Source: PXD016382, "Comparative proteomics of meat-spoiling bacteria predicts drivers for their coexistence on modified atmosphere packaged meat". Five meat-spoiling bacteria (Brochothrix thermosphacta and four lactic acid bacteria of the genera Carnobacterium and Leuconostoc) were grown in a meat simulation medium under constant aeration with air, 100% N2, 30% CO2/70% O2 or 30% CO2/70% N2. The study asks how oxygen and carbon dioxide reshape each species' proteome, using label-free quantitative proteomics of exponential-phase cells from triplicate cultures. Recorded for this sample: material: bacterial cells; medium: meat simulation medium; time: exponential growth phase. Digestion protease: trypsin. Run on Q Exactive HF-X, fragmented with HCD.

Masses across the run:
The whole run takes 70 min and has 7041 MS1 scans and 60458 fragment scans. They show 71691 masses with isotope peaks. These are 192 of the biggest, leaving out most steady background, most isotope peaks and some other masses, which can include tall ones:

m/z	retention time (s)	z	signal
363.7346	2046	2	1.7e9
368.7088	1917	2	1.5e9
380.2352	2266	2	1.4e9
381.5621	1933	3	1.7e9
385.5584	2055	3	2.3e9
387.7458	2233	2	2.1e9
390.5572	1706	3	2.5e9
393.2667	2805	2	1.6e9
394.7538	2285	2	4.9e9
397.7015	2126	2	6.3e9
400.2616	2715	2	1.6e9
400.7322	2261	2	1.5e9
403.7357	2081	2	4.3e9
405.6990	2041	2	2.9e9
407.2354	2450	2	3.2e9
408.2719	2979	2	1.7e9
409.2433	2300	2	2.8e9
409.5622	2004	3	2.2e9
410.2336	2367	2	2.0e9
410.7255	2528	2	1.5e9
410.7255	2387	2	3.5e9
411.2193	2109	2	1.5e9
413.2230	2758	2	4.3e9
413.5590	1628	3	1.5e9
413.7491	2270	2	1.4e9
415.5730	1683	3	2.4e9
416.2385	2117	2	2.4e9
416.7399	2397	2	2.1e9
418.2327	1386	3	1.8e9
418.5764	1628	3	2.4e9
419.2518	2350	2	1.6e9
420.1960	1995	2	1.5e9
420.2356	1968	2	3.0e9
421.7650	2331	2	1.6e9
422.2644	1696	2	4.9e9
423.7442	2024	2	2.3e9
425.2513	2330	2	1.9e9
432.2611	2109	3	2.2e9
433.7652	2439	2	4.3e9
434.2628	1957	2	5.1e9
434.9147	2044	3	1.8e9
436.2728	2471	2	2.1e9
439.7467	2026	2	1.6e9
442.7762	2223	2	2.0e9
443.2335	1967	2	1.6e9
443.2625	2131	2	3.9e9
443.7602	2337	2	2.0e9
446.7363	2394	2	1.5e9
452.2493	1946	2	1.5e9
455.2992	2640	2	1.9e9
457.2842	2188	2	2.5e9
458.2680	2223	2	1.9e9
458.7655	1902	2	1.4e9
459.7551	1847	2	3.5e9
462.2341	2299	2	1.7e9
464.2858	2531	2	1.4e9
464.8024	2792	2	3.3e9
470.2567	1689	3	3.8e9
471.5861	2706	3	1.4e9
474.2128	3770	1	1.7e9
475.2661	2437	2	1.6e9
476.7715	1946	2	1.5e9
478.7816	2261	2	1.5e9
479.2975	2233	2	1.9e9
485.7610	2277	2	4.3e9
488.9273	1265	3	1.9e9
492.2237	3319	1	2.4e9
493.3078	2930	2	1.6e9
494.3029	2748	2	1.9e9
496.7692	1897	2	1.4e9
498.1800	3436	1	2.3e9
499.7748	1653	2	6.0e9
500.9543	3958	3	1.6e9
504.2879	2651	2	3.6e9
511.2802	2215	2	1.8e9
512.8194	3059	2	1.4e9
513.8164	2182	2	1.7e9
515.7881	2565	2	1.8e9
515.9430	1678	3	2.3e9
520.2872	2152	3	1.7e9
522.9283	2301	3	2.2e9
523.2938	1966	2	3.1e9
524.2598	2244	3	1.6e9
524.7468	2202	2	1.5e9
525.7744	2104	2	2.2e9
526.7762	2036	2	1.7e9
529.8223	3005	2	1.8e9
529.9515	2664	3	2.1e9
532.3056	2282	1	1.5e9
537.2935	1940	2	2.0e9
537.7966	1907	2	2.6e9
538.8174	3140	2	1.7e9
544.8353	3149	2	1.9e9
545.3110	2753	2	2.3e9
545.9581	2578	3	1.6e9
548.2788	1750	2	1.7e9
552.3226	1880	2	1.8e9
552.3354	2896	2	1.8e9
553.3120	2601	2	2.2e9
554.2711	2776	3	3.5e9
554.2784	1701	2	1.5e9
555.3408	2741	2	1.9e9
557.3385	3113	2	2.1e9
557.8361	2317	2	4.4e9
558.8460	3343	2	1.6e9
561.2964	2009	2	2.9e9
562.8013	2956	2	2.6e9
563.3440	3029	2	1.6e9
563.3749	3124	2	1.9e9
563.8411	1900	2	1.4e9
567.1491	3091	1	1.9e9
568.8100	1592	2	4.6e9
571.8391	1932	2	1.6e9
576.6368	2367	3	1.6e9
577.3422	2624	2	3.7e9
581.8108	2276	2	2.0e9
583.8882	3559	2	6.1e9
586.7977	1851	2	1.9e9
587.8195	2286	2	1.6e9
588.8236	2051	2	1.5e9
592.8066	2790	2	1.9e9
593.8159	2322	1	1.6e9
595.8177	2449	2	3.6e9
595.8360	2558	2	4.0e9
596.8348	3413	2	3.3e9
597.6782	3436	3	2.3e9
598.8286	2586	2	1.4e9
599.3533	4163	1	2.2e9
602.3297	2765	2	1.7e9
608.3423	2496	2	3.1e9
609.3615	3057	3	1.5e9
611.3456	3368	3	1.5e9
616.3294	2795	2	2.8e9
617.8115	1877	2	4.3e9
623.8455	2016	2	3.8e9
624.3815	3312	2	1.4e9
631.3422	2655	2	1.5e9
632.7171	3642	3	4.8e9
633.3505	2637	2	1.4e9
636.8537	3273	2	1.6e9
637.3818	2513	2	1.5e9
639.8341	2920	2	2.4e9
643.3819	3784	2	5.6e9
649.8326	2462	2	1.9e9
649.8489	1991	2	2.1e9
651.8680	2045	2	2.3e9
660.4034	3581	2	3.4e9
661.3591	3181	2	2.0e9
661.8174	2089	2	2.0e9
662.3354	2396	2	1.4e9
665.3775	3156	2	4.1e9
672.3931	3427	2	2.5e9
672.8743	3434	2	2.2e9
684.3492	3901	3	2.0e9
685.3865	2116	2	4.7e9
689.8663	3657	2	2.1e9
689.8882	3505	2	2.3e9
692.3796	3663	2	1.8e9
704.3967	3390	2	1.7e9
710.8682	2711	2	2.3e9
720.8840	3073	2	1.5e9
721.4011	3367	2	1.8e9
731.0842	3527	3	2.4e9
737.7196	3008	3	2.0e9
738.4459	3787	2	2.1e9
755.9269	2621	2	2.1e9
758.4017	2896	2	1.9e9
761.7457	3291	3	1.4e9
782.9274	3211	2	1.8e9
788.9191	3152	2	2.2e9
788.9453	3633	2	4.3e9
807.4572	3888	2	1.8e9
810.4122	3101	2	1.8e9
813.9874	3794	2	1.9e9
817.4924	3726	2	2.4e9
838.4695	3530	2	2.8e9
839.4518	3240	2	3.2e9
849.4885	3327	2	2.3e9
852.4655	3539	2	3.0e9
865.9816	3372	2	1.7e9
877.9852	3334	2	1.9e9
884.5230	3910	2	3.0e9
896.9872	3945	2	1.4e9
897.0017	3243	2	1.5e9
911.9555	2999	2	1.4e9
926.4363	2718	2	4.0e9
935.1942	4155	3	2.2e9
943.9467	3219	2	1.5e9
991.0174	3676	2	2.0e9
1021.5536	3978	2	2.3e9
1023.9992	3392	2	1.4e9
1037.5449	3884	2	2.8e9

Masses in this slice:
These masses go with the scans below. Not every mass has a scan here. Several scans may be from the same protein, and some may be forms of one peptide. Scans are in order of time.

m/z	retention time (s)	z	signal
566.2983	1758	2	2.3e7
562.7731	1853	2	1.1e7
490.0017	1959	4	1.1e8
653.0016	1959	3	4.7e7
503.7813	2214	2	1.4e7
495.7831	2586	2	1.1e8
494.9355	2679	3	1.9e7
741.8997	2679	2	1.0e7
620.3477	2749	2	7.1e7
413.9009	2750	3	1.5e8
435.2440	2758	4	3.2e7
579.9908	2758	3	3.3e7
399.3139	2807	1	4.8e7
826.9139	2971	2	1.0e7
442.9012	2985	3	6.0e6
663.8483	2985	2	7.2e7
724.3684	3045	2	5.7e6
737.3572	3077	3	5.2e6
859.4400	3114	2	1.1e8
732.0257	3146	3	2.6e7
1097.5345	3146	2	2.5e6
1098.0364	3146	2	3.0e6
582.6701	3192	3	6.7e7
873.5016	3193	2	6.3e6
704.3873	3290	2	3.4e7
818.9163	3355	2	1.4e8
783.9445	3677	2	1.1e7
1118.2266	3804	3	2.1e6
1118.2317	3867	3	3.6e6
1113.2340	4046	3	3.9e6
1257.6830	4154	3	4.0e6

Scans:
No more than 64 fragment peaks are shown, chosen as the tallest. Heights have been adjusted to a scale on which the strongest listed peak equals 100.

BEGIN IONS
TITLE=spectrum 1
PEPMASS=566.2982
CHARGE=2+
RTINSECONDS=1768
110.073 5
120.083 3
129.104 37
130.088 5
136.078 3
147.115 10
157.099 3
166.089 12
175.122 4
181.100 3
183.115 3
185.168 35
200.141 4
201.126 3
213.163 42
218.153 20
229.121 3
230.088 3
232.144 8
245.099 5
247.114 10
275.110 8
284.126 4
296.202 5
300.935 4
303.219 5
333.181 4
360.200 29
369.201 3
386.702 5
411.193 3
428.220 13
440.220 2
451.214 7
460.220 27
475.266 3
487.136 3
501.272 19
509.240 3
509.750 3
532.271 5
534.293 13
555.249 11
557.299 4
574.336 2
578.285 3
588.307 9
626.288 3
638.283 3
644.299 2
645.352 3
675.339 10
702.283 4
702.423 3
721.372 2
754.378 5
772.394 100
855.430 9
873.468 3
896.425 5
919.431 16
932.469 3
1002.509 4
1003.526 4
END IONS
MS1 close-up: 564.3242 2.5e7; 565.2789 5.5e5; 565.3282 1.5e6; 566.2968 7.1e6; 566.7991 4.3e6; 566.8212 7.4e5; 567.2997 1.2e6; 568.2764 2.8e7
Labelled peaks: y1-H2O (129.104), y1-NH3 (130.088), y1 (147.115), a2 (185.168), y2-H2O (200.141), y2-NH3 (201.126), b2 (213.163), y2 (218.153), M(ox)P internal (245.099), VM(ox) internal (247.114), PAD internal (284.126), b3-CH4SO (296.202), y3 (333.181), b3 (360.200), y8^2 (386.702), y9-CH4SO^2 (428.220), PSSPA internal (440.220), y9-H2O^2 (451.214), y9^2 (460.220), y5 (501.272), y10^2 (509.750), PSSPAD internal (555.249), y6 (588.307), y7 (675.339), y8-H2O (754.378), y8 (772.394), y9-CH4SO (855.430), b9-H2O (896.425), y9 (919.431)
Leading candidate: IVM(ox)PSSPADAK (confident)

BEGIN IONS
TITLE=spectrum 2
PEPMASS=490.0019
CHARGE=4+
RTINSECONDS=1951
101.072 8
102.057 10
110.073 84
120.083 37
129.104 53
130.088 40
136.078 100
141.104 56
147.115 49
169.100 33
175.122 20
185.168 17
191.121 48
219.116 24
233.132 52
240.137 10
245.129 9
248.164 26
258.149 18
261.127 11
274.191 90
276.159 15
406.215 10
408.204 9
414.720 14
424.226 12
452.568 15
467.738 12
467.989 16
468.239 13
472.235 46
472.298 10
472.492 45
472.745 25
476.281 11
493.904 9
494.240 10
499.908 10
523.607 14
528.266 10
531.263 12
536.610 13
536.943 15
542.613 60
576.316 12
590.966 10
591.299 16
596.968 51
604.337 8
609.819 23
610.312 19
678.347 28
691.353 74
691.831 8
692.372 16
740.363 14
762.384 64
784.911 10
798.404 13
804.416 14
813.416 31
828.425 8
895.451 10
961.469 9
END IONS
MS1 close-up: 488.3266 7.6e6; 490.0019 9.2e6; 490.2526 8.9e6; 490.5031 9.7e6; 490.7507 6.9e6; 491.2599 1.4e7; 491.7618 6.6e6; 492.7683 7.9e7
Labelled peaks: Q immonium (101.072), E immonium (102.057), H immonium (110.073), y1-H2O (129.104), y1-NH3 (130.088), Y immonium (136.078), a2 (141.104), y1 (147.115), b2 (169.100), PY-CO internal (233.132), y2-H2O (258.149), PY internal (261.127), y2 (276.159), y7^2 (414.720), y12^3 (452.568), y4 (476.281), y15^3 (523.607), PYGGGV internal (531.263), y16^3 (542.613), y17^3 (596.968), y5 (604.337), y11^2 (609.819), y12^2 (678.347), y15^2 (784.911), y16-H2O^2 (804.416), y16^2 (813.416), y7 (828.425)
Leading candidate: APYGGGVHGGLYHSQSIEK (confident)

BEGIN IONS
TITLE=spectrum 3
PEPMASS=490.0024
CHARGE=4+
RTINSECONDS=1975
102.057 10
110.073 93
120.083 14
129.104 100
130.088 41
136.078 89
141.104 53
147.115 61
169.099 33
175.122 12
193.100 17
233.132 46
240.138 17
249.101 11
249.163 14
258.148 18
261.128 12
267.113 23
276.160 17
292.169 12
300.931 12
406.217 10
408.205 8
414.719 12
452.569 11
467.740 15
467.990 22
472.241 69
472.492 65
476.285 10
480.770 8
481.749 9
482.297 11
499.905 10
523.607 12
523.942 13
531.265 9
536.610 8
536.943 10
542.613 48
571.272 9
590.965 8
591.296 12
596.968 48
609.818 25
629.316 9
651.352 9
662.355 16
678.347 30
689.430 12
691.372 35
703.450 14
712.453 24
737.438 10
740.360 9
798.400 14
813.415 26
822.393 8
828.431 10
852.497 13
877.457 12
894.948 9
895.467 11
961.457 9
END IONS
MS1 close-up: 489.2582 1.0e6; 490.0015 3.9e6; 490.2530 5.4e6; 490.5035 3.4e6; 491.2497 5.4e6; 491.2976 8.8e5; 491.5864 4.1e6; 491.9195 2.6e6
Same precursor as scan 2 and at about the same time. Shared peaks include that scan's y7^2, y11^2, y12^2, y12^3, y15^3, y16^2, y16^3 and y17^3.
Labelled peaks: E immonium (102.057), H immonium (110.073), y1-H2O (129.104), y1-NH3 (130.088), Y immonium (136.078), a2 (141.104), y1 (147.115), b2 (169.099), PY-CO internal (233.132), y2-H2O (258.148), PY internal (261.128), y2 (276.160), y7^2 (414.719), y12^3 (452.569), y18^4 (472.241), y18^4 iso1 (472.492), y15^3 (523.607), y15^3 iso1 (523.942), PYGGGV internal (531.265), y16^3 (542.613), y17^3 (596.968), y11^2 (609.818), y18^3 (629.316), y12^2 (678.347), y6 (691.372), y16^2 (813.415), y7 (828.431), y17^2 (894.948)
Leading candidate: APYGGGVHGGLYHSQSIEK (confident)

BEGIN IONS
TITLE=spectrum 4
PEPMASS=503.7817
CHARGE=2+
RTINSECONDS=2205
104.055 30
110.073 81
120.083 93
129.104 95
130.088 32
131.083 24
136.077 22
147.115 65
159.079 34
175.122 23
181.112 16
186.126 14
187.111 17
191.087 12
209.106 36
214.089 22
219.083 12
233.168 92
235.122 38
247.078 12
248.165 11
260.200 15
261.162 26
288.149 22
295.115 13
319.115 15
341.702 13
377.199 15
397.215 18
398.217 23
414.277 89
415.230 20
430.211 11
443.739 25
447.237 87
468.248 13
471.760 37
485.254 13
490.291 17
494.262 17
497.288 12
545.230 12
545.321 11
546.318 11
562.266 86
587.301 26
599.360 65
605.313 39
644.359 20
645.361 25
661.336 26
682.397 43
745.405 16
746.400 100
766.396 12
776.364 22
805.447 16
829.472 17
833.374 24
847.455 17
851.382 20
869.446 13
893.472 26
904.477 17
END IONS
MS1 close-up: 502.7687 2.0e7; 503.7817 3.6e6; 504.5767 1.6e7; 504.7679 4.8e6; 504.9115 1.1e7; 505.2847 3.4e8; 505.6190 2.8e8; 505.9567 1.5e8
Labelled peaks: M immonium (104.055), F immonium (120.083), y1-H2O (129.104), y1-NH3 (130.088), y1 (147.115), a2 (233.168), y2 (260.200), b2 (261.162), y4 (414.277), y8^2 (447.237), y6 (599.360), y7-CH4SO (682.397), y7 (746.400), y8-CH4SO (829.472), y8 (893.472)
Leading candidate: IFM(ox)GQPGLK (confident)
Further peaks fit a co-eluting peptide: HPAALDMDVDNTGR, charge 3, m/z 504.58; its peaks: y1 (175.122), b2 (235.122), b4 (377.199), y5 (562.266), b6 (605.313), y6 (661.336), y7 (776.364), b8 (851.382)

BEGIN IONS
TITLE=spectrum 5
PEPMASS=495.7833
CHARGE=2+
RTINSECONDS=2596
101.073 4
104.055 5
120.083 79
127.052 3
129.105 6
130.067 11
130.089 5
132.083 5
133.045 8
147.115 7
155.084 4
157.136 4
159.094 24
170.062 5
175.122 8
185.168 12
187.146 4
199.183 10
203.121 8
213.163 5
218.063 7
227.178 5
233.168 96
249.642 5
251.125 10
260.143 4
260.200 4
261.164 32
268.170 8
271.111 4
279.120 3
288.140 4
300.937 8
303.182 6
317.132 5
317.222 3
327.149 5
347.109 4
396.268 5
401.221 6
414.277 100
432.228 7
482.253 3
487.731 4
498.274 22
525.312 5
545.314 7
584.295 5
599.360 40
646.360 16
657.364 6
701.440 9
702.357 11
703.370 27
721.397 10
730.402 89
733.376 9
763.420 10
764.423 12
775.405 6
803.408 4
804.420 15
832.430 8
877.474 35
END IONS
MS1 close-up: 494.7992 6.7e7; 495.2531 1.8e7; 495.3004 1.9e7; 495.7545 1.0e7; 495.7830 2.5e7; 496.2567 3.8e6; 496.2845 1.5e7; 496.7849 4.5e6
Relative to scan 4, the neutral mass is about 16.00 Da lighter. Shared peaks include that scan's b2, y1, y2, y4 and y6. Shifted by that mass: that scan's y7 to 730.402, y8 to 877.474.
Labelled peaks: Q immonium (101.073), M immonium (104.055), F immonium (120.083), y1-H2O (129.105), y1-NH3 (130.089), y1 (147.115), PG internal (155.084), a2 (233.168), FM-CO internal (251.125), y2 (260.200), b2 (261.164), PGL internal (268.170), FM internal (279.120), MGQ internal (317.132), y3 (317.222), y4-H2O (396.268), y4 (414.277), y5-NH3 (525.312), y6 (599.360), y7 (730.402), y8 (877.474)
Leading candidate: IFMGQPGLK (confident)

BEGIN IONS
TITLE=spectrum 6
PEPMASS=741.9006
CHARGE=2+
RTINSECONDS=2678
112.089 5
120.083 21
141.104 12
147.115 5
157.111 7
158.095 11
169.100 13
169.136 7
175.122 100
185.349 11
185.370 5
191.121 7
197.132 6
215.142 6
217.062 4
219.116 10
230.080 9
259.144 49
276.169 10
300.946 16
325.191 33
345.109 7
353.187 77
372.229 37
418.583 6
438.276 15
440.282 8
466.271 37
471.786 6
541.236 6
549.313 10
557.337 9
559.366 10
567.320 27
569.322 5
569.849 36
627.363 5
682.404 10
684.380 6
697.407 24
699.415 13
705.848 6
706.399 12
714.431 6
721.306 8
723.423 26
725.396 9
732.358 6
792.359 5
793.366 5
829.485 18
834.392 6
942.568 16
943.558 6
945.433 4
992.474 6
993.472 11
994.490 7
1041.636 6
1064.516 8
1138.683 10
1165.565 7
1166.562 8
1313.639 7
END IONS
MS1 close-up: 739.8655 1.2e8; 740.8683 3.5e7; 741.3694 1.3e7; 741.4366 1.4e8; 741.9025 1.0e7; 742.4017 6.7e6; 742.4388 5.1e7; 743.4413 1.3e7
Labelled peaks: R-NH3 immonium (112.089), F immonium (120.083), y1-H2O (157.111), y1-NH3 (158.095), y1 (175.122), b2 (230.080), b3 (345.109), y3 (440.282), y7^2 (471.786), b5 (541.236), y4 (569.322), y9^2 (569.849), y10^2 (627.363), y5 (682.404), y11^2 (684.380), PVLFLE internal (699.415), y6 (829.485), y7 (942.568), y8 (1041.636), y9 (1138.683)
Leading candidate: DNDPVLFLEHKR (confident)

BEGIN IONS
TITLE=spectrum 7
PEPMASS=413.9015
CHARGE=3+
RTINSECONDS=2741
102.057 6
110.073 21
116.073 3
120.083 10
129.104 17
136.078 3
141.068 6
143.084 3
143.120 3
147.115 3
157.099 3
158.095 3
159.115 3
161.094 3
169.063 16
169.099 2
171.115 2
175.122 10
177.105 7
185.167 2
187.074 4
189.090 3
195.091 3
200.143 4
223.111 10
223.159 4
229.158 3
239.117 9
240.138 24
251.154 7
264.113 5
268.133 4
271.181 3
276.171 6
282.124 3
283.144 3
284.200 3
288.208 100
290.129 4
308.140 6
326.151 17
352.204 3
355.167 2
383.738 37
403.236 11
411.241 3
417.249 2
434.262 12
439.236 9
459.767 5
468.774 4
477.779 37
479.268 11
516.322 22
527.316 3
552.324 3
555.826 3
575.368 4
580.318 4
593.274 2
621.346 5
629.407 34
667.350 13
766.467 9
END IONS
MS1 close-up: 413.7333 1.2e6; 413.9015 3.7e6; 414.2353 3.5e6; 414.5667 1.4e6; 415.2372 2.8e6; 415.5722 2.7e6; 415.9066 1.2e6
Labelled peaks: a1 (102.057), H immonium (110.073), GV-CO internal (129.104), GV internal (157.099), y1-NH3 (158.095), ST-CO internal (161.094), b2-H2O (169.063), y1 (175.122), b2 (187.074), ST internal (189.090), HL-CO internal (223.159), TH internal (239.117), HL internal (251.154), b3-H2O (268.133), y2-NH3 (271.181), y2 (288.208), STH-H2O internal (308.140), STH internal (326.151), THL internal (352.204), b4-H2O (355.167), y6^2 (383.738), y3 (403.236), y7^2 (434.262), STHL internal (439.236), y8-H2O^2 (468.774), y8^2 (477.779), HLLD internal (479.268), y4 (516.322), y9^2 (527.316), y10^2 (555.826), b6-H2O (593.274), y5 (629.407), y6 (766.467)
Leading candidate: EGVSTHLLDLR (confident)

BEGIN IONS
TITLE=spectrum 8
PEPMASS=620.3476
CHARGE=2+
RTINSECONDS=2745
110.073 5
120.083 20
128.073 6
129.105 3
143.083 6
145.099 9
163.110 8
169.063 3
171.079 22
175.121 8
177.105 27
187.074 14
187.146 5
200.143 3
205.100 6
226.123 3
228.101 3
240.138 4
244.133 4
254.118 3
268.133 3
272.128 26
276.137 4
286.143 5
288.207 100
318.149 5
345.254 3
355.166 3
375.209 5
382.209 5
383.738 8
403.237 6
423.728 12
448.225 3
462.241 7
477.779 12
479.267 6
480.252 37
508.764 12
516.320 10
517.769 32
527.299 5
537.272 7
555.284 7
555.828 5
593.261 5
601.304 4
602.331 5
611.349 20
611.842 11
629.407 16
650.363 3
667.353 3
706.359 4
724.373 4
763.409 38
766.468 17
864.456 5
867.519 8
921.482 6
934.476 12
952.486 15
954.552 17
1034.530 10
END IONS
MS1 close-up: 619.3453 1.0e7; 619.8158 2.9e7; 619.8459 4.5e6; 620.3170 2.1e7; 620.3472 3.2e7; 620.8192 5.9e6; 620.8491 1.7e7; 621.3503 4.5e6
Same neutral mass as scan 7, at another charge and at about the same time. Recurring here: that scan's y2, y3, y4, y5, y6, y6^2, y8^2 and y10^2.
Labelled peaks: H immonium (110.073), b2-H2O (169.063), y1 (175.121), b2 (187.074), GVS-H2O internal (226.123), GVS internal (244.133), b3-H2O (268.133), b3 (286.143), y2 (288.207), b4-H2O (355.166), y6^2 (383.738), y3 (403.237), y8^2 (477.779), HLLD internal (479.267), y4 (516.320), y10^2 (555.828), y5 (629.407), b7-H2O (706.359), b7 (724.373), y6 (766.468), y7 (867.519), b9-H2O (934.476), b9 (952.486), y8 (954.552)
Leading candidate: EGVSTHLLDLR (confident)

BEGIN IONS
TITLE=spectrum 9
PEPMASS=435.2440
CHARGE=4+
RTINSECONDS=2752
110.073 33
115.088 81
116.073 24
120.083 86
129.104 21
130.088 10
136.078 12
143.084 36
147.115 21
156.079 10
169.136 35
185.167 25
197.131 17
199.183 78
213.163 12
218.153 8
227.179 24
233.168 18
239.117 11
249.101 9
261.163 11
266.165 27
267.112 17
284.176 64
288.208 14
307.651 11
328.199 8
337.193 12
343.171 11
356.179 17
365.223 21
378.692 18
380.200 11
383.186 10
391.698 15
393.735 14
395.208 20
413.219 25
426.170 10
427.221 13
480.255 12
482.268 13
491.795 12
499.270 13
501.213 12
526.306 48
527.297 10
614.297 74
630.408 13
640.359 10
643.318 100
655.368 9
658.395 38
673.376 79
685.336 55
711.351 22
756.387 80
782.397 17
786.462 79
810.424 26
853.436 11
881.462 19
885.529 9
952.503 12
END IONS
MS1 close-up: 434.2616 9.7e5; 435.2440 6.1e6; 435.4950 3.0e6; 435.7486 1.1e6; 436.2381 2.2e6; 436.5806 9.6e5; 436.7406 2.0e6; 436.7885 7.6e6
Labelled peaks: H immonium (110.073), a2 (115.088), F immonium (120.083), y1-H2O (129.104), y1-NH3 (130.088), b2 (143.084), y1 (147.115), PV-CO internal (169.136), VL-CO internal (185.167), PV internal (197.131), VL internal (213.163), LF-CO internal (233.168), EH-CO internal (239.117), EH-H2O internal (249.101), LF internal (261.163), y2-H2O (266.165), EH internal (267.112), y2 (284.176), y8^3 (328.199), y5^2 (337.193), b7^2 (378.692), LEH internal (380.200), y6^2 (393.735), y3-H2O (395.208), y3 (413.219), b8^2 (427.221), y8^2 (491.795), IRDN internal (499.270), RDND internal (501.213), y4 (526.306), b5 (527.297), y5-H2O (655.368), y5 (673.376), y6 (786.462), b8 (853.436), y7 (885.529), b9 (952.503)
Leading candidate: AAIRDNDPVLFLEHK (confident)

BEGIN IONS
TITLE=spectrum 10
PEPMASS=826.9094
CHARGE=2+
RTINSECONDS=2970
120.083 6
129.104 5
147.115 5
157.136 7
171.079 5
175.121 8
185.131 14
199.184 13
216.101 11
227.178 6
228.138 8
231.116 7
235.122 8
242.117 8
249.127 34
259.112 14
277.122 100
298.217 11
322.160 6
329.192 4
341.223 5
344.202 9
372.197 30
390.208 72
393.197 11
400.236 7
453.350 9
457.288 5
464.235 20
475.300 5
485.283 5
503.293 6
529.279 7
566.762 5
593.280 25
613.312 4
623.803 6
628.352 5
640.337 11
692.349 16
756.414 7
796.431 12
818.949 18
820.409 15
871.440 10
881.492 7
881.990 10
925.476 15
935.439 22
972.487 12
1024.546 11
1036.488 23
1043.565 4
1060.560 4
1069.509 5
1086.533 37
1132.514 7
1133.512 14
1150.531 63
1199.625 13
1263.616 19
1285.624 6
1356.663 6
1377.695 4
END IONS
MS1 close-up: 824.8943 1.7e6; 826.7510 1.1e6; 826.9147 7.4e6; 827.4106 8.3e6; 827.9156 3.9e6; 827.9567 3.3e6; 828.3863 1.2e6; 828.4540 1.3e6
Labelled peaks: F immonium (120.083), y1 (175.121), LI-CO internal (199.184), NT internal (216.101), LI internal (227.178), IN internal (228.138), a2 (249.127), b2-H2O (259.112), b2 (277.122), y2 (322.160), LIN internal (341.223), b3-H2O (372.197), b3 (390.208), y3 (393.197), y4-CH4SO (400.236), y4 (464.235), a4 (475.300), b4-H2O (485.283), b4 (503.293), y5-CH4SO (529.279), y10-H2O^2 (566.762), y5 (593.280), y11-NH3^2 (623.803), y6-CH4SO (628.352), y6 (692.349), y7-CH4SO (756.414), y7 (820.409), y8-CH4SO (871.440), y8 (935.439), y9-CH4SO (972.487), y9 (1036.488), y10-CH4SO (1086.533), y10-H2O (1132.514), y10-NH3 (1133.512), y10 (1150.531), y11-CH4SO (1199.625), y11 (1263.616)
Leading candidate: EFLINTDQVEAAM(ox)R (probable)
Further peaks fit a co-eluting peptide: ALIANM(ox)VEGVSTGFTK, charge 2, m/z 827.44; its peaks: y1 (147.115), b2 (185.131), b3 (298.217), y6 (640.337), y8 (796.431), y9 (925.476), y10 (1024.546), y12 (1285.624), y13 (1356.663)

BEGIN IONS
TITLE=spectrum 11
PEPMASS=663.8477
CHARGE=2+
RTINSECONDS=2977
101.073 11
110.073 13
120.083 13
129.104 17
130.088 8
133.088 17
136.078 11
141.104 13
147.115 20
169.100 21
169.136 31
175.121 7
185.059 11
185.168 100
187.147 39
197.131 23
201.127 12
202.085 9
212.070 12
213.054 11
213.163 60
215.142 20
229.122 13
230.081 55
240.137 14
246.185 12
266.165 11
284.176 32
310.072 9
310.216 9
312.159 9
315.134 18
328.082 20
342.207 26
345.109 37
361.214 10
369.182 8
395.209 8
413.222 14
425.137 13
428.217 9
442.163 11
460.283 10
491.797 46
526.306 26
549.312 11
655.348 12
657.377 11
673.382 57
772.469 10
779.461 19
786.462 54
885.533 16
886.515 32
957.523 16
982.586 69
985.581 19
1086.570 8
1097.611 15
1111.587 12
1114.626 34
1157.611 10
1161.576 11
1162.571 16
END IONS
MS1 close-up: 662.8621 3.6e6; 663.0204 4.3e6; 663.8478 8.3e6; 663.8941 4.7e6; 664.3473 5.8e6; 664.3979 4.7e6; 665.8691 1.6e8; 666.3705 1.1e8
Against scan 6, the neutral mass is about 156.11 Da lighter. Shared peaks include scan 6's b2 and b3. Shifted by that mass: that scan's y3 to 284.176 (y2 here), y4 to 413.222 (y3 here), y5 to 526.306 (y4 here), y6 to 673.382 (y5 here), y7 to 786.462 (y6 here).
Labelled peaks: H immonium (110.073), F immonium (120.083), y1-H2O (129.104), y1-NH3 (130.088), y1 (147.115), PV-CO internal (169.136), PV internal (197.131), a2 (202.085), b2-H2O (212.070), b2-NH3 (213.054), b2 (230.081), y2-H2O (266.165), y2 (284.176), PVL internal (310.216), DPV internal (312.159), b3-NH3 (328.082), b3 (345.109), y3-H2O (395.209), y3 (413.222), b4-NH3 (425.137), b4 (442.163), y8^2 (491.797), y4 (526.306), y9^2 (549.312), y5 (673.382), y6 (786.462), y7 (885.533), y8 (982.586), y9 (1097.611), b10-H2O (1162.571)
Leading candidate: DNDPVLFLEHK (confident)
Further peaks fit a co-eluting peptide: IVEVNVNVVDVK, charge 2, m/z 663.90; its peaks: b2 (213.163), y2 (246.185), b3 (342.207), y3 (361.214), y4 (460.283), y7 (772.469), y8 (886.515), y9 (985.581), y10 (1114.626)

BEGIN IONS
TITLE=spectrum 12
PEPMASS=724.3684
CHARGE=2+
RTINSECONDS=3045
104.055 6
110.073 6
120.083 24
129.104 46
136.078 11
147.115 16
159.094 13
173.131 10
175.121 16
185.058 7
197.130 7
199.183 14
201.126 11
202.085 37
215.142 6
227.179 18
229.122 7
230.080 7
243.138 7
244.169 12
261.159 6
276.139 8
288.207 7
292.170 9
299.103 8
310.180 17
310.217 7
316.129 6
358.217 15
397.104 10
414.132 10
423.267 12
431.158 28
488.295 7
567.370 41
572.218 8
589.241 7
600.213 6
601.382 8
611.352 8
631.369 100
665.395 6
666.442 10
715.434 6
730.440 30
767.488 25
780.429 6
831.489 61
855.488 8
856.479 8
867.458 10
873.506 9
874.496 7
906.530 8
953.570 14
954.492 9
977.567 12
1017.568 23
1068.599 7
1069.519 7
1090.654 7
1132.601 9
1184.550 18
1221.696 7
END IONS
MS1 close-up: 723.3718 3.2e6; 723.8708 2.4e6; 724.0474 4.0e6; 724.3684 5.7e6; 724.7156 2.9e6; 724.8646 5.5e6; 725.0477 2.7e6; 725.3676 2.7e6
Labelled peaks: M immonium (104.055), W immonium (159.094), TV-CO internal (173.131), y1 (175.121), b2-NH3 (185.058), VP internal (197.130), TV internal (201.126), b2 (202.085), ND internal (230.080), y2 (288.207), b3-NH3 (299.103), b3 (316.129), b4-NH3 (414.132), b4 (431.158), y5-CH4SO (567.370), b5-NH3 (600.213), y5 (631.369), y6-CH4SO (666.442), y6 (730.440), y7-CH4SO (767.488), y7 (831.489), y8-CH4SO (953.570), y8 (1017.568), y9-CH4SO (1068.599), y9 (1132.601)
Leading candidate: SNNDWTVPM(ox)VIR (probable)
Further peaks fit a co-eluting peptide: KYPVLNASIDDSSDEIIYK, charge 3, m/z 724.05; its peaks: y1 (147.115), b2 (292.170), y2 (310.180), y3 (423.267), b4 (488.295), b5 (601.382), y5 (665.395), y6 (780.429), y7 (867.458), y8 (954.492), y9 (1069.519), y10 (1184.550)

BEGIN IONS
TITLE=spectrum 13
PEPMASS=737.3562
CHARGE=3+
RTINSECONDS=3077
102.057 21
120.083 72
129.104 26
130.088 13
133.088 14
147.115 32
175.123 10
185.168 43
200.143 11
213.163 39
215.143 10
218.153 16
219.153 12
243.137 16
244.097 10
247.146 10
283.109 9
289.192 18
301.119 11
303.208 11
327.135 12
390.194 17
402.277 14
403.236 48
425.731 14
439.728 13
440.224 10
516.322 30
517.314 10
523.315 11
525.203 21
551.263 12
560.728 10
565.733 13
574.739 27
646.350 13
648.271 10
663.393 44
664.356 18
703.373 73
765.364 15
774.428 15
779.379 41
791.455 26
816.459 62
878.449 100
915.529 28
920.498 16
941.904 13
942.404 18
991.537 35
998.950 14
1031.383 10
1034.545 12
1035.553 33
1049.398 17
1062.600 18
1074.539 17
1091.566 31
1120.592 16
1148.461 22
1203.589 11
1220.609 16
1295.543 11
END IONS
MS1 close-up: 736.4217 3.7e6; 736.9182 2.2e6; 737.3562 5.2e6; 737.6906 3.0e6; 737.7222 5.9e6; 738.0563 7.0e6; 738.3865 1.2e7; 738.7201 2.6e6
Labelled peaks: a1 (102.057), F immonium (120.083), y1-H2O (129.104), y1-NH3 (130.088), y1 (147.115), y3 (303.208), y4 (402.277), b8^2 (525.203), b9-H2O^2 (565.733), b9^2 (574.739), y6 (646.350), b10^2 (648.271), y7 (703.373), y8 (816.459), y9 (915.529), b8-H2O (1031.383), b8 (1049.398), y10 (1062.600), b9 (1148.461), b10 (1295.543)
Leading candidate: EEM(ox)ERDENVFVLGEDVGVK (confident)
Further peaks fit a co-eluting peptide: LGEHNIDVLEGNEQFINAAK, charge 3, m/z 737.72; its peaks: y2 (218.153), y3 (289.192), y4 (403.236), y5 (516.322), b5 (551.263), y6 (663.393), b6 (664.356), b7 (779.379), y7 (791.455), b8 (878.449), y8 (920.498), b9 (991.537), y9 (1034.545), y10 (1091.566), y11 (1220.609)

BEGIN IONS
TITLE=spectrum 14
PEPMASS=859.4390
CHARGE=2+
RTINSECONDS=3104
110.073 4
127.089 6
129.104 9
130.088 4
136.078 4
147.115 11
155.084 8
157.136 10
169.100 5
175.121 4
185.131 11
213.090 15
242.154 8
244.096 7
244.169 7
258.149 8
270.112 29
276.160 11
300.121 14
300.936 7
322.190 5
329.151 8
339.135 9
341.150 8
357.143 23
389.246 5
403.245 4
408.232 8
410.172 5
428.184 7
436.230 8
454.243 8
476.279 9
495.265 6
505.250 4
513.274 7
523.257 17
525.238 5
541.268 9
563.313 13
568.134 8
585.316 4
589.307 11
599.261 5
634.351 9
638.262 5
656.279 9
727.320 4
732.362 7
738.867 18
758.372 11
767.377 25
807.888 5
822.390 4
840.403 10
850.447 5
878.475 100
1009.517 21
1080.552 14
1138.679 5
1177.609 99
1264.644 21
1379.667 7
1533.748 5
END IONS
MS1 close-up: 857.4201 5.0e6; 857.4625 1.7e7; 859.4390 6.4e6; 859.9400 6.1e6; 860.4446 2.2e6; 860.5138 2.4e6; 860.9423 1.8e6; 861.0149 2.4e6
Labelled peaks: GP-CO internal (127.089), y1-H2O (129.104), y1-NH3 (130.088), y1 (147.115), GP internal (155.084), a2 (157.136), PA internal (169.100), b2 (185.131), PD internal (213.090), b3 (242.154), y2-H2O (258.149), GPD internal (270.112), y2 (276.160), AGPD internal (341.150), GPDS internal (357.143), y3 (389.246), b5-H2O (436.230), y4 (476.279), a6 (513.274), b6-H2O (523.257), b6 (541.268), y5 (563.313), y11^2 (589.307), PDSPAM internal (599.261), y6 (634.351), y14^2 (738.867), y15-H2O^2 (758.372), y15^2 (767.377), b9-H2O (822.390), b9 (840.403), y8 (878.475), y9 (1009.517), y10 (1080.552), y11 (1177.609), y12 (1264.644), y13 (1379.667), y15 (1533.748)
Leading candidate: LAGPDSPAMPFASSIEK (confident)

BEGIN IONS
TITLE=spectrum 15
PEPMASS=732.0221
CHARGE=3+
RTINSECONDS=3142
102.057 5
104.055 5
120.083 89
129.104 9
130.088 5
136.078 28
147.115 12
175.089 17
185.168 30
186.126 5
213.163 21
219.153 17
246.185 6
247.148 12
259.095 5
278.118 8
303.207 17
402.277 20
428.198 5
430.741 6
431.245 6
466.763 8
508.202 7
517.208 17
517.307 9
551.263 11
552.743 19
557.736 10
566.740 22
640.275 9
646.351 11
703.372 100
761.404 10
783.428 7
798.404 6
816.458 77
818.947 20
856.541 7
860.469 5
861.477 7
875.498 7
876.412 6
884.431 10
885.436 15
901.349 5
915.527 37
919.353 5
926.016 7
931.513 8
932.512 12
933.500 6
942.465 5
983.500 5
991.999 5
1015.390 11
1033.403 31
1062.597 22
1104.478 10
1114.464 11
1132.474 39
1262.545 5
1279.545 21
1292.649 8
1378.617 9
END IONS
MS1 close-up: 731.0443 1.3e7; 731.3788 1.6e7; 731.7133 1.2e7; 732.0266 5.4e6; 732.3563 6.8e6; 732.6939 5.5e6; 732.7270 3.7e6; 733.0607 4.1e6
Against scan 13, this peptide measures about 16.00 Da lighter. Shared peaks include scan 13's y1, y3, y4, y6, y7, y8, y9 and y10. Moved by the same mass, divided by the ion's charge: scan 13's b8 to 1033.403, b8^2 to 517.208, b9 to 1132.474, b9^2 to 566.740, b10 to 1279.545.
Labelled peaks: a1 (102.057), M immonium (104.055), F immonium (120.083), y1-H2O (129.104), y1-NH3 (130.088), y1 (147.115), VL-CO internal (185.168), VL internal (213.163), VF-CO internal (219.153), y2 (246.185), VF internal (247.148), b2 (259.095), y3 (303.207), y4 (402.277), b8-H2O^2 (508.202), b8^2 (517.208), y5 (517.307), b9-H2O^2 (557.736), b9^2 (566.740), b10^2 (640.275), y6 (646.351), y7 (703.372), y8 (816.458), b7-H2O (901.349), y9 (915.527), b7 (919.353), b8-H2O (1015.390), b8 (1033.403), y10 (1062.597), a9 (1104.478), b9-H2O (1114.464), b9 (1132.474), b10 (1279.545), b11 (1378.617)
Leading candidate: EEMERDENVFVLGEDVGVK (probable)
Further peaks fit a co-eluting peptide: NAHDLPIVAYNVSGEYAMVK, charge 3, m/z 731.04; its peaks: b5 (551.263), b7 (761.404), b8 (860.469), y8 (884.431), b9 (931.513), y9 (983.500)

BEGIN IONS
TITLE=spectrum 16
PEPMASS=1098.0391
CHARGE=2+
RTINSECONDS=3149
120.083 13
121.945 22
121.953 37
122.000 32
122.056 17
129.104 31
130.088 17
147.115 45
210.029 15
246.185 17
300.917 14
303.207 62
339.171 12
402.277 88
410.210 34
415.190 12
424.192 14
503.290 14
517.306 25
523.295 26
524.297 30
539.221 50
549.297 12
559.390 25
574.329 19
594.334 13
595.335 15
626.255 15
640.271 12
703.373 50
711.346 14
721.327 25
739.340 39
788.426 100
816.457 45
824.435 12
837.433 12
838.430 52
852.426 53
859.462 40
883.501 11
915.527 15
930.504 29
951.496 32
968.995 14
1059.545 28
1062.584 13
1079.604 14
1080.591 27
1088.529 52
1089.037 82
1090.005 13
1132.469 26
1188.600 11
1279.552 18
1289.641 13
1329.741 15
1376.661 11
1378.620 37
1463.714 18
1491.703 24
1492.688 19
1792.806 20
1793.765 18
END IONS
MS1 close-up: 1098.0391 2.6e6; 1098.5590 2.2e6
Labelled peaks: F immonium (120.083), y1-H2O (129.104), y1-NH3 (130.088), y1 (147.115), y2 (246.185), y3 (303.207), y4 (402.277), LGED internal (415.190), y5 (517.306), y10-NH3^2 (523.295), b10^2 (640.271), y7 (703.373), y8 (816.457), y9 (915.527), precursor-H2O^2 (1088.529), precursor-H2O^2 iso1 (1089.037), b9 (1132.469), b10 (1279.552), b11 (1378.620), a12 (1463.714), b12 (1491.703), b15 (1792.806)
Leading candidate: EEMERDENVFVLGEDVGVK as its M+1 isotope (confident)

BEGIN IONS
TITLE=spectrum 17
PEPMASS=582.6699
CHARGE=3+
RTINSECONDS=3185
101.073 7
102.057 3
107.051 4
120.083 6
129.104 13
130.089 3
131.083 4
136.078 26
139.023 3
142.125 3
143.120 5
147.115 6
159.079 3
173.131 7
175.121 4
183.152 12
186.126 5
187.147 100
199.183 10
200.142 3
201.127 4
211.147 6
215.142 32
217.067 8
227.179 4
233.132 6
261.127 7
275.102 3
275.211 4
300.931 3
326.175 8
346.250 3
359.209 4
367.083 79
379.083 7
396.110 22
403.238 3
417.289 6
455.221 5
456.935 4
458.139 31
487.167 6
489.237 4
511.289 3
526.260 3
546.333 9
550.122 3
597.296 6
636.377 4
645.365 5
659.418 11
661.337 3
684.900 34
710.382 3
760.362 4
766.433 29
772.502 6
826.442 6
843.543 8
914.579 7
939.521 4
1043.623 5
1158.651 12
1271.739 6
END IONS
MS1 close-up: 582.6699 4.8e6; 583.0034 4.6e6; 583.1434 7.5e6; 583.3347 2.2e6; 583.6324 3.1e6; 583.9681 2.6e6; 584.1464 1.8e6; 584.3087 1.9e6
Labelled peaks: E immonium (102.057), y1-H2O (129.104), y1-NH3 (130.089), Y immonium (136.078), y1 (147.115), PL-CO internal (183.152), a2 (187.147), II-CO internal (199.183), AK internal (200.142), PL internal (211.147), b2 (215.142), II internal (227.179), YP-CO internal (233.132), YP internal (261.127), y2 (275.211), PLD internal (326.175), y3 (346.250), y4 (417.289), PLDE internal (455.221), y13^3 (456.935), y14^3 (511.289), PLDEA internal (526.260), y5 (546.333), PLDEAA internal (597.296), y12^2 (636.377), y6 (659.418), y13^2 (684.900), y14^2 (766.433), y7 (772.502), y8 (843.543), y9 (914.579), y10 (1043.623), y11 (1158.651), y12 (1271.739)
Leading candidate: TIYPLDEAAIIEAAKK (confident)

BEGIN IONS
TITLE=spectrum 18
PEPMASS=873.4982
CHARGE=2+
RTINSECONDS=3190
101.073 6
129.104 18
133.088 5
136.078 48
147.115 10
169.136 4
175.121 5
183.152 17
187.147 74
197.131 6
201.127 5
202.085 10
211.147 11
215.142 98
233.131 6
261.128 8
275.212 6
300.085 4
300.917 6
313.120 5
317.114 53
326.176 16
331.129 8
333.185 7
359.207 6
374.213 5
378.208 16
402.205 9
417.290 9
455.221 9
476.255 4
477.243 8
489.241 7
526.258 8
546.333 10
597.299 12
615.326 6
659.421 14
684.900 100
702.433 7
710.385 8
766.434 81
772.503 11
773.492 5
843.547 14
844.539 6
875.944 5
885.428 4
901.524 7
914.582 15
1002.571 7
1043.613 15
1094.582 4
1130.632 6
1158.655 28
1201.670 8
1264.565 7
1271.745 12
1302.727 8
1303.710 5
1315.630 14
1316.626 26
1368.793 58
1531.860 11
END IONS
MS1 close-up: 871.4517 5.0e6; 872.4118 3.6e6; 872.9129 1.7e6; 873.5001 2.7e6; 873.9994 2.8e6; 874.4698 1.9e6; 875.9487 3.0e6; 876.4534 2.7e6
The same neutral mass as scan 17, at another charge and at about the same time. Recurring here: scan 17's y6, y7, y8, y9, y11, y12, y13^2 and y14^2.
Labelled peaks: y1-H2O (129.104), Y immonium (136.078), y1 (147.115), PL-CO internal (183.152), a2 (187.147), b2-H2O (197.131), PL internal (211.147), b2 (215.142), YP-CO internal (233.131), YP internal (261.128), y2 (275.212), PLD internal (326.176), IYP internal (374.213), b3 (378.208), y4 (417.290), PLDE internal (455.221), YPLD internal (489.241), PLDEA internal (526.258), y5 (546.333), PLDEAA internal (597.299), y6 (659.421), y13^2 (684.900), y14^2 (766.434), y7 (772.503), y8 (843.547), y9 (914.582), y11 (1158.655), y12 (1271.745), y13 (1368.793), y14 (1531.860)
Leading candidate: TIYPLDEAAIIEAAKK (confident)

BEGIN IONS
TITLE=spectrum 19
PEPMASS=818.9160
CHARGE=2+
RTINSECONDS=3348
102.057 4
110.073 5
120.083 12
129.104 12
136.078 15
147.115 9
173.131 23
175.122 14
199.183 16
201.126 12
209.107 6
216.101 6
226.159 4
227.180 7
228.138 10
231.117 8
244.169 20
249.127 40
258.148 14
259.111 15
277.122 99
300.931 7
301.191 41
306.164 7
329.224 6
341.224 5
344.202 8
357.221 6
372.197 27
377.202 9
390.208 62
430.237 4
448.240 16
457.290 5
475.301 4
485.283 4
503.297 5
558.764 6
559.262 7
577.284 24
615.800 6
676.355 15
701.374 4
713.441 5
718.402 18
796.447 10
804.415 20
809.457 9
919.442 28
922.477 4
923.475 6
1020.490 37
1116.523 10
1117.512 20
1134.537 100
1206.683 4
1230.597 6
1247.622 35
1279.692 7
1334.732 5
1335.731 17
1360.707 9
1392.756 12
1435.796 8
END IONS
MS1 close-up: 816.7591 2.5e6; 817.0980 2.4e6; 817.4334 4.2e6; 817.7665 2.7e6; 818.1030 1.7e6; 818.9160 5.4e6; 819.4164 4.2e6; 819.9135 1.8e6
Against scan 10, this peptide measures about 15.99 Da lighter. The peaks in common include that scan's b2, b3, b4 and y1. Moved by the same mass: that scan's y2 to 306.164, y3 to 377.202, y4 to 448.240, y5 to 577.284, y6 to 676.355.
Labelled peaks: a1 (102.057), F immonium (120.083), y1 (175.122), LI-CO internal (199.183), NT internal (216.101), LI internal (227.180), IN internal (228.138), a2 (249.127), b2-H2O (259.111), b2 (277.122), y2 (306.164), LIN internal (341.224), b3-H2O (372.197), y3 (377.202), b3 (390.208), y4 (448.240), a4 (475.301), b4-H2O (485.283), b4 (503.297), y10-H2O^2 (558.764), y10-NH3^2 (559.262), y5 (577.284), y11-NH3^2 (615.800), y6 (676.355), y7 (804.415), y8 (919.442), y9 (1020.490), y10-H2O (1116.523), y10-NH3 (1117.512), y10 (1134.537), y11-NH3 (1230.597), y11 (1247.622), y12 (1360.707)
Leading candidate: EFLINTDQVEAAMR (confident)

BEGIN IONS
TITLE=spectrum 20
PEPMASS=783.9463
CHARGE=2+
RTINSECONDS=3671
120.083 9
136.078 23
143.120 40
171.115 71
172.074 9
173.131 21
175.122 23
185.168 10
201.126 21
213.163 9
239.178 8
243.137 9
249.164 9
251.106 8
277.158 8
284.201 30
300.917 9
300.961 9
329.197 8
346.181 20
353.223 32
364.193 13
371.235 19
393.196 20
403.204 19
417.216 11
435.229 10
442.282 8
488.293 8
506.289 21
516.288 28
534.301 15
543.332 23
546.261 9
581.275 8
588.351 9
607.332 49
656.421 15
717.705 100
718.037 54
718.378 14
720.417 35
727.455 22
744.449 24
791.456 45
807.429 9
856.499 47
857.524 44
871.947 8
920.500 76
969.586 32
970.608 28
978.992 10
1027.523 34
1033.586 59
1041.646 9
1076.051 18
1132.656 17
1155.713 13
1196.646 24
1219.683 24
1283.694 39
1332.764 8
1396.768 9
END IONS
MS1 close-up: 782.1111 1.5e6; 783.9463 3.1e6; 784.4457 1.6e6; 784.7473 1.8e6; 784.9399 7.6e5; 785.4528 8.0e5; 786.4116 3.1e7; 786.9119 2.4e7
Labelled peaks: Y immonium (136.078), a2 (143.120), b2 (171.115), LS-CO internal (173.131), y1 (175.122), VL-CO internal (185.168), LS internal (201.126), VL internal (213.163), IE internal (243.137), YI-CO internal (249.164), SY internal (251.106), YI internal (277.158), b3 (284.201), y3-CH4SO (329.197), LSY-H2O internal (346.181), b4-H2O (353.223), LSY internal (364.193), b4 (371.235), y3 (393.196), y4-CH4SO (442.282), b5-H2O (516.288), b5 (534.301), y5-CH4SO (543.332), y5 (607.332), y6-CH4SO (656.421), y6 (720.417), y7-CH4SO (727.455), y7 (791.456), y8-CH4SO (856.499), y8 (920.500), y9-CH4SO (969.586), y9 (1033.586), y10-CH4SO (1132.656), y10 (1196.646), y11-CH4SO (1219.683), y11 (1283.694), y12-CH4SO (1332.764), y12 (1396.768)
Leading candidate: AVLSYIEAITLAM(ox)R (confident)

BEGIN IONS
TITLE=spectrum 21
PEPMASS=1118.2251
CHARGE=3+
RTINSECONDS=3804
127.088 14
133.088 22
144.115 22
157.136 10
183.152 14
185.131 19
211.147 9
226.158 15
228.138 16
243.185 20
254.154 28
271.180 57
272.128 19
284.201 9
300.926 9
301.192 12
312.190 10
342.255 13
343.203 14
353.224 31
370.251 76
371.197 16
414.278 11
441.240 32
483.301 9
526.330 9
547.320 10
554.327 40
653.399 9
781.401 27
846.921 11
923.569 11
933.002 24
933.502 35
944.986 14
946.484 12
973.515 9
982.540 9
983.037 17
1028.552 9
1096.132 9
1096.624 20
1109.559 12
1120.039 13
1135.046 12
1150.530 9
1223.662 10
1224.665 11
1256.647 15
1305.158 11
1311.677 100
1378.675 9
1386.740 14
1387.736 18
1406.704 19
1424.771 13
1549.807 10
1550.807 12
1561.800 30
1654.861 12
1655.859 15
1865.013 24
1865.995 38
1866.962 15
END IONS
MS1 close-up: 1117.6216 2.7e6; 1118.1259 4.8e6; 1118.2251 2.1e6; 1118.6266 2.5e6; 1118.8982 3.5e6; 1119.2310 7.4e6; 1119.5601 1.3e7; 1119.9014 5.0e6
Labelled peaks: a2 (157.136), b2 (185.131), y20^2 (1135.046), y25^2 (1406.704)
Leading candidate: LAGPDSPAMPFASSIEKEFLIN(deam)TDQVEAAM(ox)R (unlikely) or LAGPDSPAMPFASSIEKEFLINTDQ(deam)VEAAM(ox)R (unlikely) or LAGPDSPAMPFASSIEKEFLINTDQVEAAM(ox)R as its M+1 isotope (unlikely)
A deamidated peptide is hard to tell from a heavier isotope of the unmodified one.

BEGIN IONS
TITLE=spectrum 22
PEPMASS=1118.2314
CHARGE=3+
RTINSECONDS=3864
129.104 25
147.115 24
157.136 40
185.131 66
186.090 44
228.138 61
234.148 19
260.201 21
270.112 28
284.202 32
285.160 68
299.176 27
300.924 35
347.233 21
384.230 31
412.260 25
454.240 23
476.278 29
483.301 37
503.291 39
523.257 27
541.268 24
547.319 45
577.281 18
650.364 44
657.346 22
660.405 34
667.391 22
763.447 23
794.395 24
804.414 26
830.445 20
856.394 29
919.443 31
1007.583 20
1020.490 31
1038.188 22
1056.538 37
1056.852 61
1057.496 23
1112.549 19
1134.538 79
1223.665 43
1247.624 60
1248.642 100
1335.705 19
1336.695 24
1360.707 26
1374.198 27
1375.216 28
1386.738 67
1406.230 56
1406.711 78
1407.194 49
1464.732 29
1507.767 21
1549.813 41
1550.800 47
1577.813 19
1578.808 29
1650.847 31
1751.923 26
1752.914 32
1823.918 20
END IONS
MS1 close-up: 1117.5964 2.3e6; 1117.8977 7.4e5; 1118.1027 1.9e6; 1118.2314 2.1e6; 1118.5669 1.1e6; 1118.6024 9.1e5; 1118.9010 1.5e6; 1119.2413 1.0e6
Labelled peaks: a2 (157.136), b2 (185.131), GPD internal (270.112), b5 (454.240), EFLI internal (503.291), b6-H2O (523.257), b6 (541.268), y5 (577.281), y7 (804.414), b9 (856.394), y8 (919.443), y9 (1020.490), y10 (1134.538), y11 (1247.624), y22^2 (1248.642), y12 (1360.707), y13 (1507.767)
Leading candidate: LAGPDSPAM(ox)PFASSIEKEFLINTDQVEAAMR as its M+1 isotope (probable)

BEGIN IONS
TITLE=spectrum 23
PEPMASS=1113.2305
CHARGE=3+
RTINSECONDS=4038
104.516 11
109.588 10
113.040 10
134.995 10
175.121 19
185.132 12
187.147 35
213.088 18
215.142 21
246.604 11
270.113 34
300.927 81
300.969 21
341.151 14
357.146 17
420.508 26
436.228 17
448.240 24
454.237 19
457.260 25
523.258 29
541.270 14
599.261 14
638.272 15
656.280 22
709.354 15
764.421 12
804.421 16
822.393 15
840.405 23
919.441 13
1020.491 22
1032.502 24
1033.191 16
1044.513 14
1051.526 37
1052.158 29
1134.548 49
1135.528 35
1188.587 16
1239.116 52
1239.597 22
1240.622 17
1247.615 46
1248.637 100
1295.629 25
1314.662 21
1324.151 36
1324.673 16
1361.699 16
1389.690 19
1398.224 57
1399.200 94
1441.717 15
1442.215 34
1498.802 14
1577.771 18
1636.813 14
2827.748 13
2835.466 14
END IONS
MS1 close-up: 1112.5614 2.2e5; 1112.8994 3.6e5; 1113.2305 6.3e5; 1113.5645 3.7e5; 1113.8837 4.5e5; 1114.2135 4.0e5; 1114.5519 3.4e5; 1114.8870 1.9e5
Labelled peaks: y1 (175.121), b2 (185.132), GPD internal (270.113), AGPD internal (341.151), GPDS internal (357.146), b5-H2O (436.228), y4 (448.240), b5 (454.237), b6-H2O (523.258), b6 (541.270), PDSPAM internal (599.261), b8 (709.354), y7 (804.421), b9-H2O (822.393), b9 (840.405), y8 (919.441), y9 (1020.491), y10 (1134.548), y11 (1247.615), y22^2 (1248.637), y25-NH3^2 (1389.690), y25^2 (1398.224), y26^2 (1441.717), y26^2 iso1 (1442.215), y14 (1636.813)
Leading candidate: LAGPDSPAMPFASSIEKEFLINTDQVEAAMR as its M+2 isotope (probable)

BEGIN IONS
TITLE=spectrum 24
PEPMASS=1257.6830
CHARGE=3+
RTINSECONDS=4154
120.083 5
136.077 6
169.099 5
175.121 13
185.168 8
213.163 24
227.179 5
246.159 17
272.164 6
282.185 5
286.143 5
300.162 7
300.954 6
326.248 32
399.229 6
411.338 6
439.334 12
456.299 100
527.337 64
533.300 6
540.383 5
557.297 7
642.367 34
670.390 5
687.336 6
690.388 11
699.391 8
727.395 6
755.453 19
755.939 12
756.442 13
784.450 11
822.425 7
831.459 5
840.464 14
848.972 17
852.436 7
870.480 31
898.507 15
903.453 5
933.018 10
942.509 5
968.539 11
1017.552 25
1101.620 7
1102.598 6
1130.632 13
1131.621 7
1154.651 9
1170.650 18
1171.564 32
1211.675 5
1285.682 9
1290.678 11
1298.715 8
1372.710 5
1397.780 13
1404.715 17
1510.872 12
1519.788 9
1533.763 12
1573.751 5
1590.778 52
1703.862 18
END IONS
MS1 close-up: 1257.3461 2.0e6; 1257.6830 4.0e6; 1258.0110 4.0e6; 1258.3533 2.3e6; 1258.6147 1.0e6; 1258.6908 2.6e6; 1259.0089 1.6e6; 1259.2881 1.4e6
Labelled peaks: F immonium (120.083), AP internal (169.099), y1 (175.121), a2 (185.168), b2 (213.163), LL internal (227.179), y2 (246.159), SAI internal (272.164), API internal (282.185), GEV internal (286.143), IGE internal (300.162), b3 (326.248), VIGE internal (399.229), a4 (411.338), b4 (439.334), y4 (456.299), y5 (527.337), b5 (540.383), y6 (642.367), b13-H2O^2 (690.388), b13^2 (699.391), y7 (755.453), b14^2 (755.939), b14^2 iso1 (756.442), b7 (784.450), b16-NH3^2 (840.464), b16^2 (848.972), y15^2 (852.436), y8 (870.480), b17^2 (898.507), b18-H2O^2 (933.018), b19-H2O^2 (968.539), y9 (1017.552), y10 (1130.632), b10 (1154.651), b11 (1211.675), y11 (1290.678), b12 (1298.715), y26^2 (1372.710), b13 (1397.780), y12 (1404.715), b14 (1510.872), y13 (1533.763), y14-NH3 (1573.751), y14 (1590.778), y15 (1703.862)
Leading candidate: VLLITEDNKQGSVIGEVSAIIGENC(cam)LFDLDAPIAR as its M+1 isotope (confident)

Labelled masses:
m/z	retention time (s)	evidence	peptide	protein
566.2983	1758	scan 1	IVM(ox)PSSPADAK	Alpha-ketoacid dehydrogenase subunit beta (A0A1D2K762)
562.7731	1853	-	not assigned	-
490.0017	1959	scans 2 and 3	APYGGGVHGGLYHSQSIEK	Alpha-ketoacid dehydrogenase subunit beta (A0A1D2K762)
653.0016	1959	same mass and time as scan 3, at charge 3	APYGGGVHGGLYHSQSIEK	Alpha-ketoacid dehydrogenase subunit beta (A0A1D2K762)
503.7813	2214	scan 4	IFM(ox)GQPGLK	Alpha-ketoacid dehydrogenase subunit beta (A0A1D2K762)
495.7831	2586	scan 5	IFMGQPGLK	Alpha-ketoacid dehydrogenase subunit beta (A0A1D2K762)
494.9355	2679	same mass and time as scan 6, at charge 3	DNDPVLFLEHKR	Alpha-ketoacid dehydrogenase subunit beta (A0A1D2K762)
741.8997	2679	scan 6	DNDPVLFLEHKR	Alpha-ketoacid dehydrogenase subunit beta (A0A1D2K762)
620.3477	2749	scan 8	EGVSTHLLDLR	Alpha-ketoacid dehydrogenase subunit beta (A0A1D2K762)
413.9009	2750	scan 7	EGVSTHLLDLR	Alpha-ketoacid dehydrogenase subunit beta (A0A1D2K762)
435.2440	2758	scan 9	AAIRDNDPVLFLEHK	Alpha-ketoacid dehydrogenase subunit beta (A0A1D2K762)
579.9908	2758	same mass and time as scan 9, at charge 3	AAIRDNDPVLFLEHK	Alpha-ketoacid dehydrogenase subunit beta (A0A1D2K762)
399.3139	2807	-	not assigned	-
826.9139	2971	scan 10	EFLINTDQVEAAM(ox)R	Alpha-ketoacid dehydrogenase subunit beta (A0A1D2K762)
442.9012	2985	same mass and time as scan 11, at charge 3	DNDPVLFLEHK	Alpha-ketoacid dehydrogenase subunit beta (A0A1D2K762)
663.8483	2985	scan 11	DNDPVLFLEHK	Alpha-ketoacid dehydrogenase subunit beta (A0A1D2K762)
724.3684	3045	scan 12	SNNDWTVPM(ox)VIR	Alpha-ketoacid dehydrogenase subunit beta (A0A1D2K762)
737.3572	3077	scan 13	EEM(ox)ERDENVFVLGEDVGVK	Alpha-ketoacid dehydrogenase subunit beta (A0A1D2K762)
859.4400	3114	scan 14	LAGPDSPAMPFASSIEK	Alpha-ketoacid dehydrogenase subunit beta (A0A1D2K762)
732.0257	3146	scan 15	EEMERDENVFVLGEDVGVK	Alpha-ketoacid dehydrogenase subunit beta (A0A1D2K762)
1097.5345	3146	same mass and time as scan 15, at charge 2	EEMERDENVFVLGEDVGVK	Alpha-ketoacid dehydrogenase subunit beta (A0A1D2K762)
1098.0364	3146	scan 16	EEMERDENVFVLGEDVGVK as its M+1 isotope	Alpha-ketoacid dehydrogenase subunit beta (A0A1D2K762)
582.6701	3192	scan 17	TIYPLDEAAIIEAAKK	Alpha-ketoacid dehydrogenase subunit beta (A0A1D2K762)
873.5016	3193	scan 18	TIYPLDEAAIIEAAKK	Alpha-ketoacid dehydrogenase subunit beta (A0A1D2K762)
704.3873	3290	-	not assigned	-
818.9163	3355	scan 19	EFLINTDQVEAAMR	Alpha-ketoacid dehydrogenase subunit beta (A0A1D2K762)
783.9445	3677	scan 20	AVLSYIEAITLAM(ox)R	Alpha-ketoacid dehydrogenase subunit beta (A0A1D2K762)
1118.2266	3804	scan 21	LAGPDSPAMPFASSIEKEFLIN(deam)TDQVEAAM(ox)R (only a guess)	Alpha-ketoacid dehydrogenase subunit beta (A0A1D2K762), if the peptide is right
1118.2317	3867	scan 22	LAGPDSPAM(ox)PFASSIEKEFLINTDQVEAAMR as its M+1 isotope	Alpha-ketoacid dehydrogenase subunit beta (A0A1D2K762)
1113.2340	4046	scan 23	LAGPDSPAMPFASSIEKEFLINTDQVEAAMR as its M+2 isotope	Alpha-ketoacid dehydrogenase subunit beta (A0A1D2K762)
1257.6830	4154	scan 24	VLLITEDNKQGSVIGEVSAIIGENC(cam)LFDLDAPIAR as its M+1 isotope	Alpha-ketoacid dehydrogenase subunit beta (A0A1D2K762)

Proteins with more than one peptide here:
- Scans 1, 2, 3, 4, 5, 6, 7, 8, 9, 10, 11, 12, 13, 14, 15, 16, 17, 18, 19, 20, 22, 23 and 24: 15 peptides of Alpha-ketoacid dehydrogenase subunit beta (CNY62_01965, A0A1D2K762). These scans cover residues 2-34, 105-155, 160-175, 227-253 and 257-322 of its 327 residues. Scan 21 may belong here too.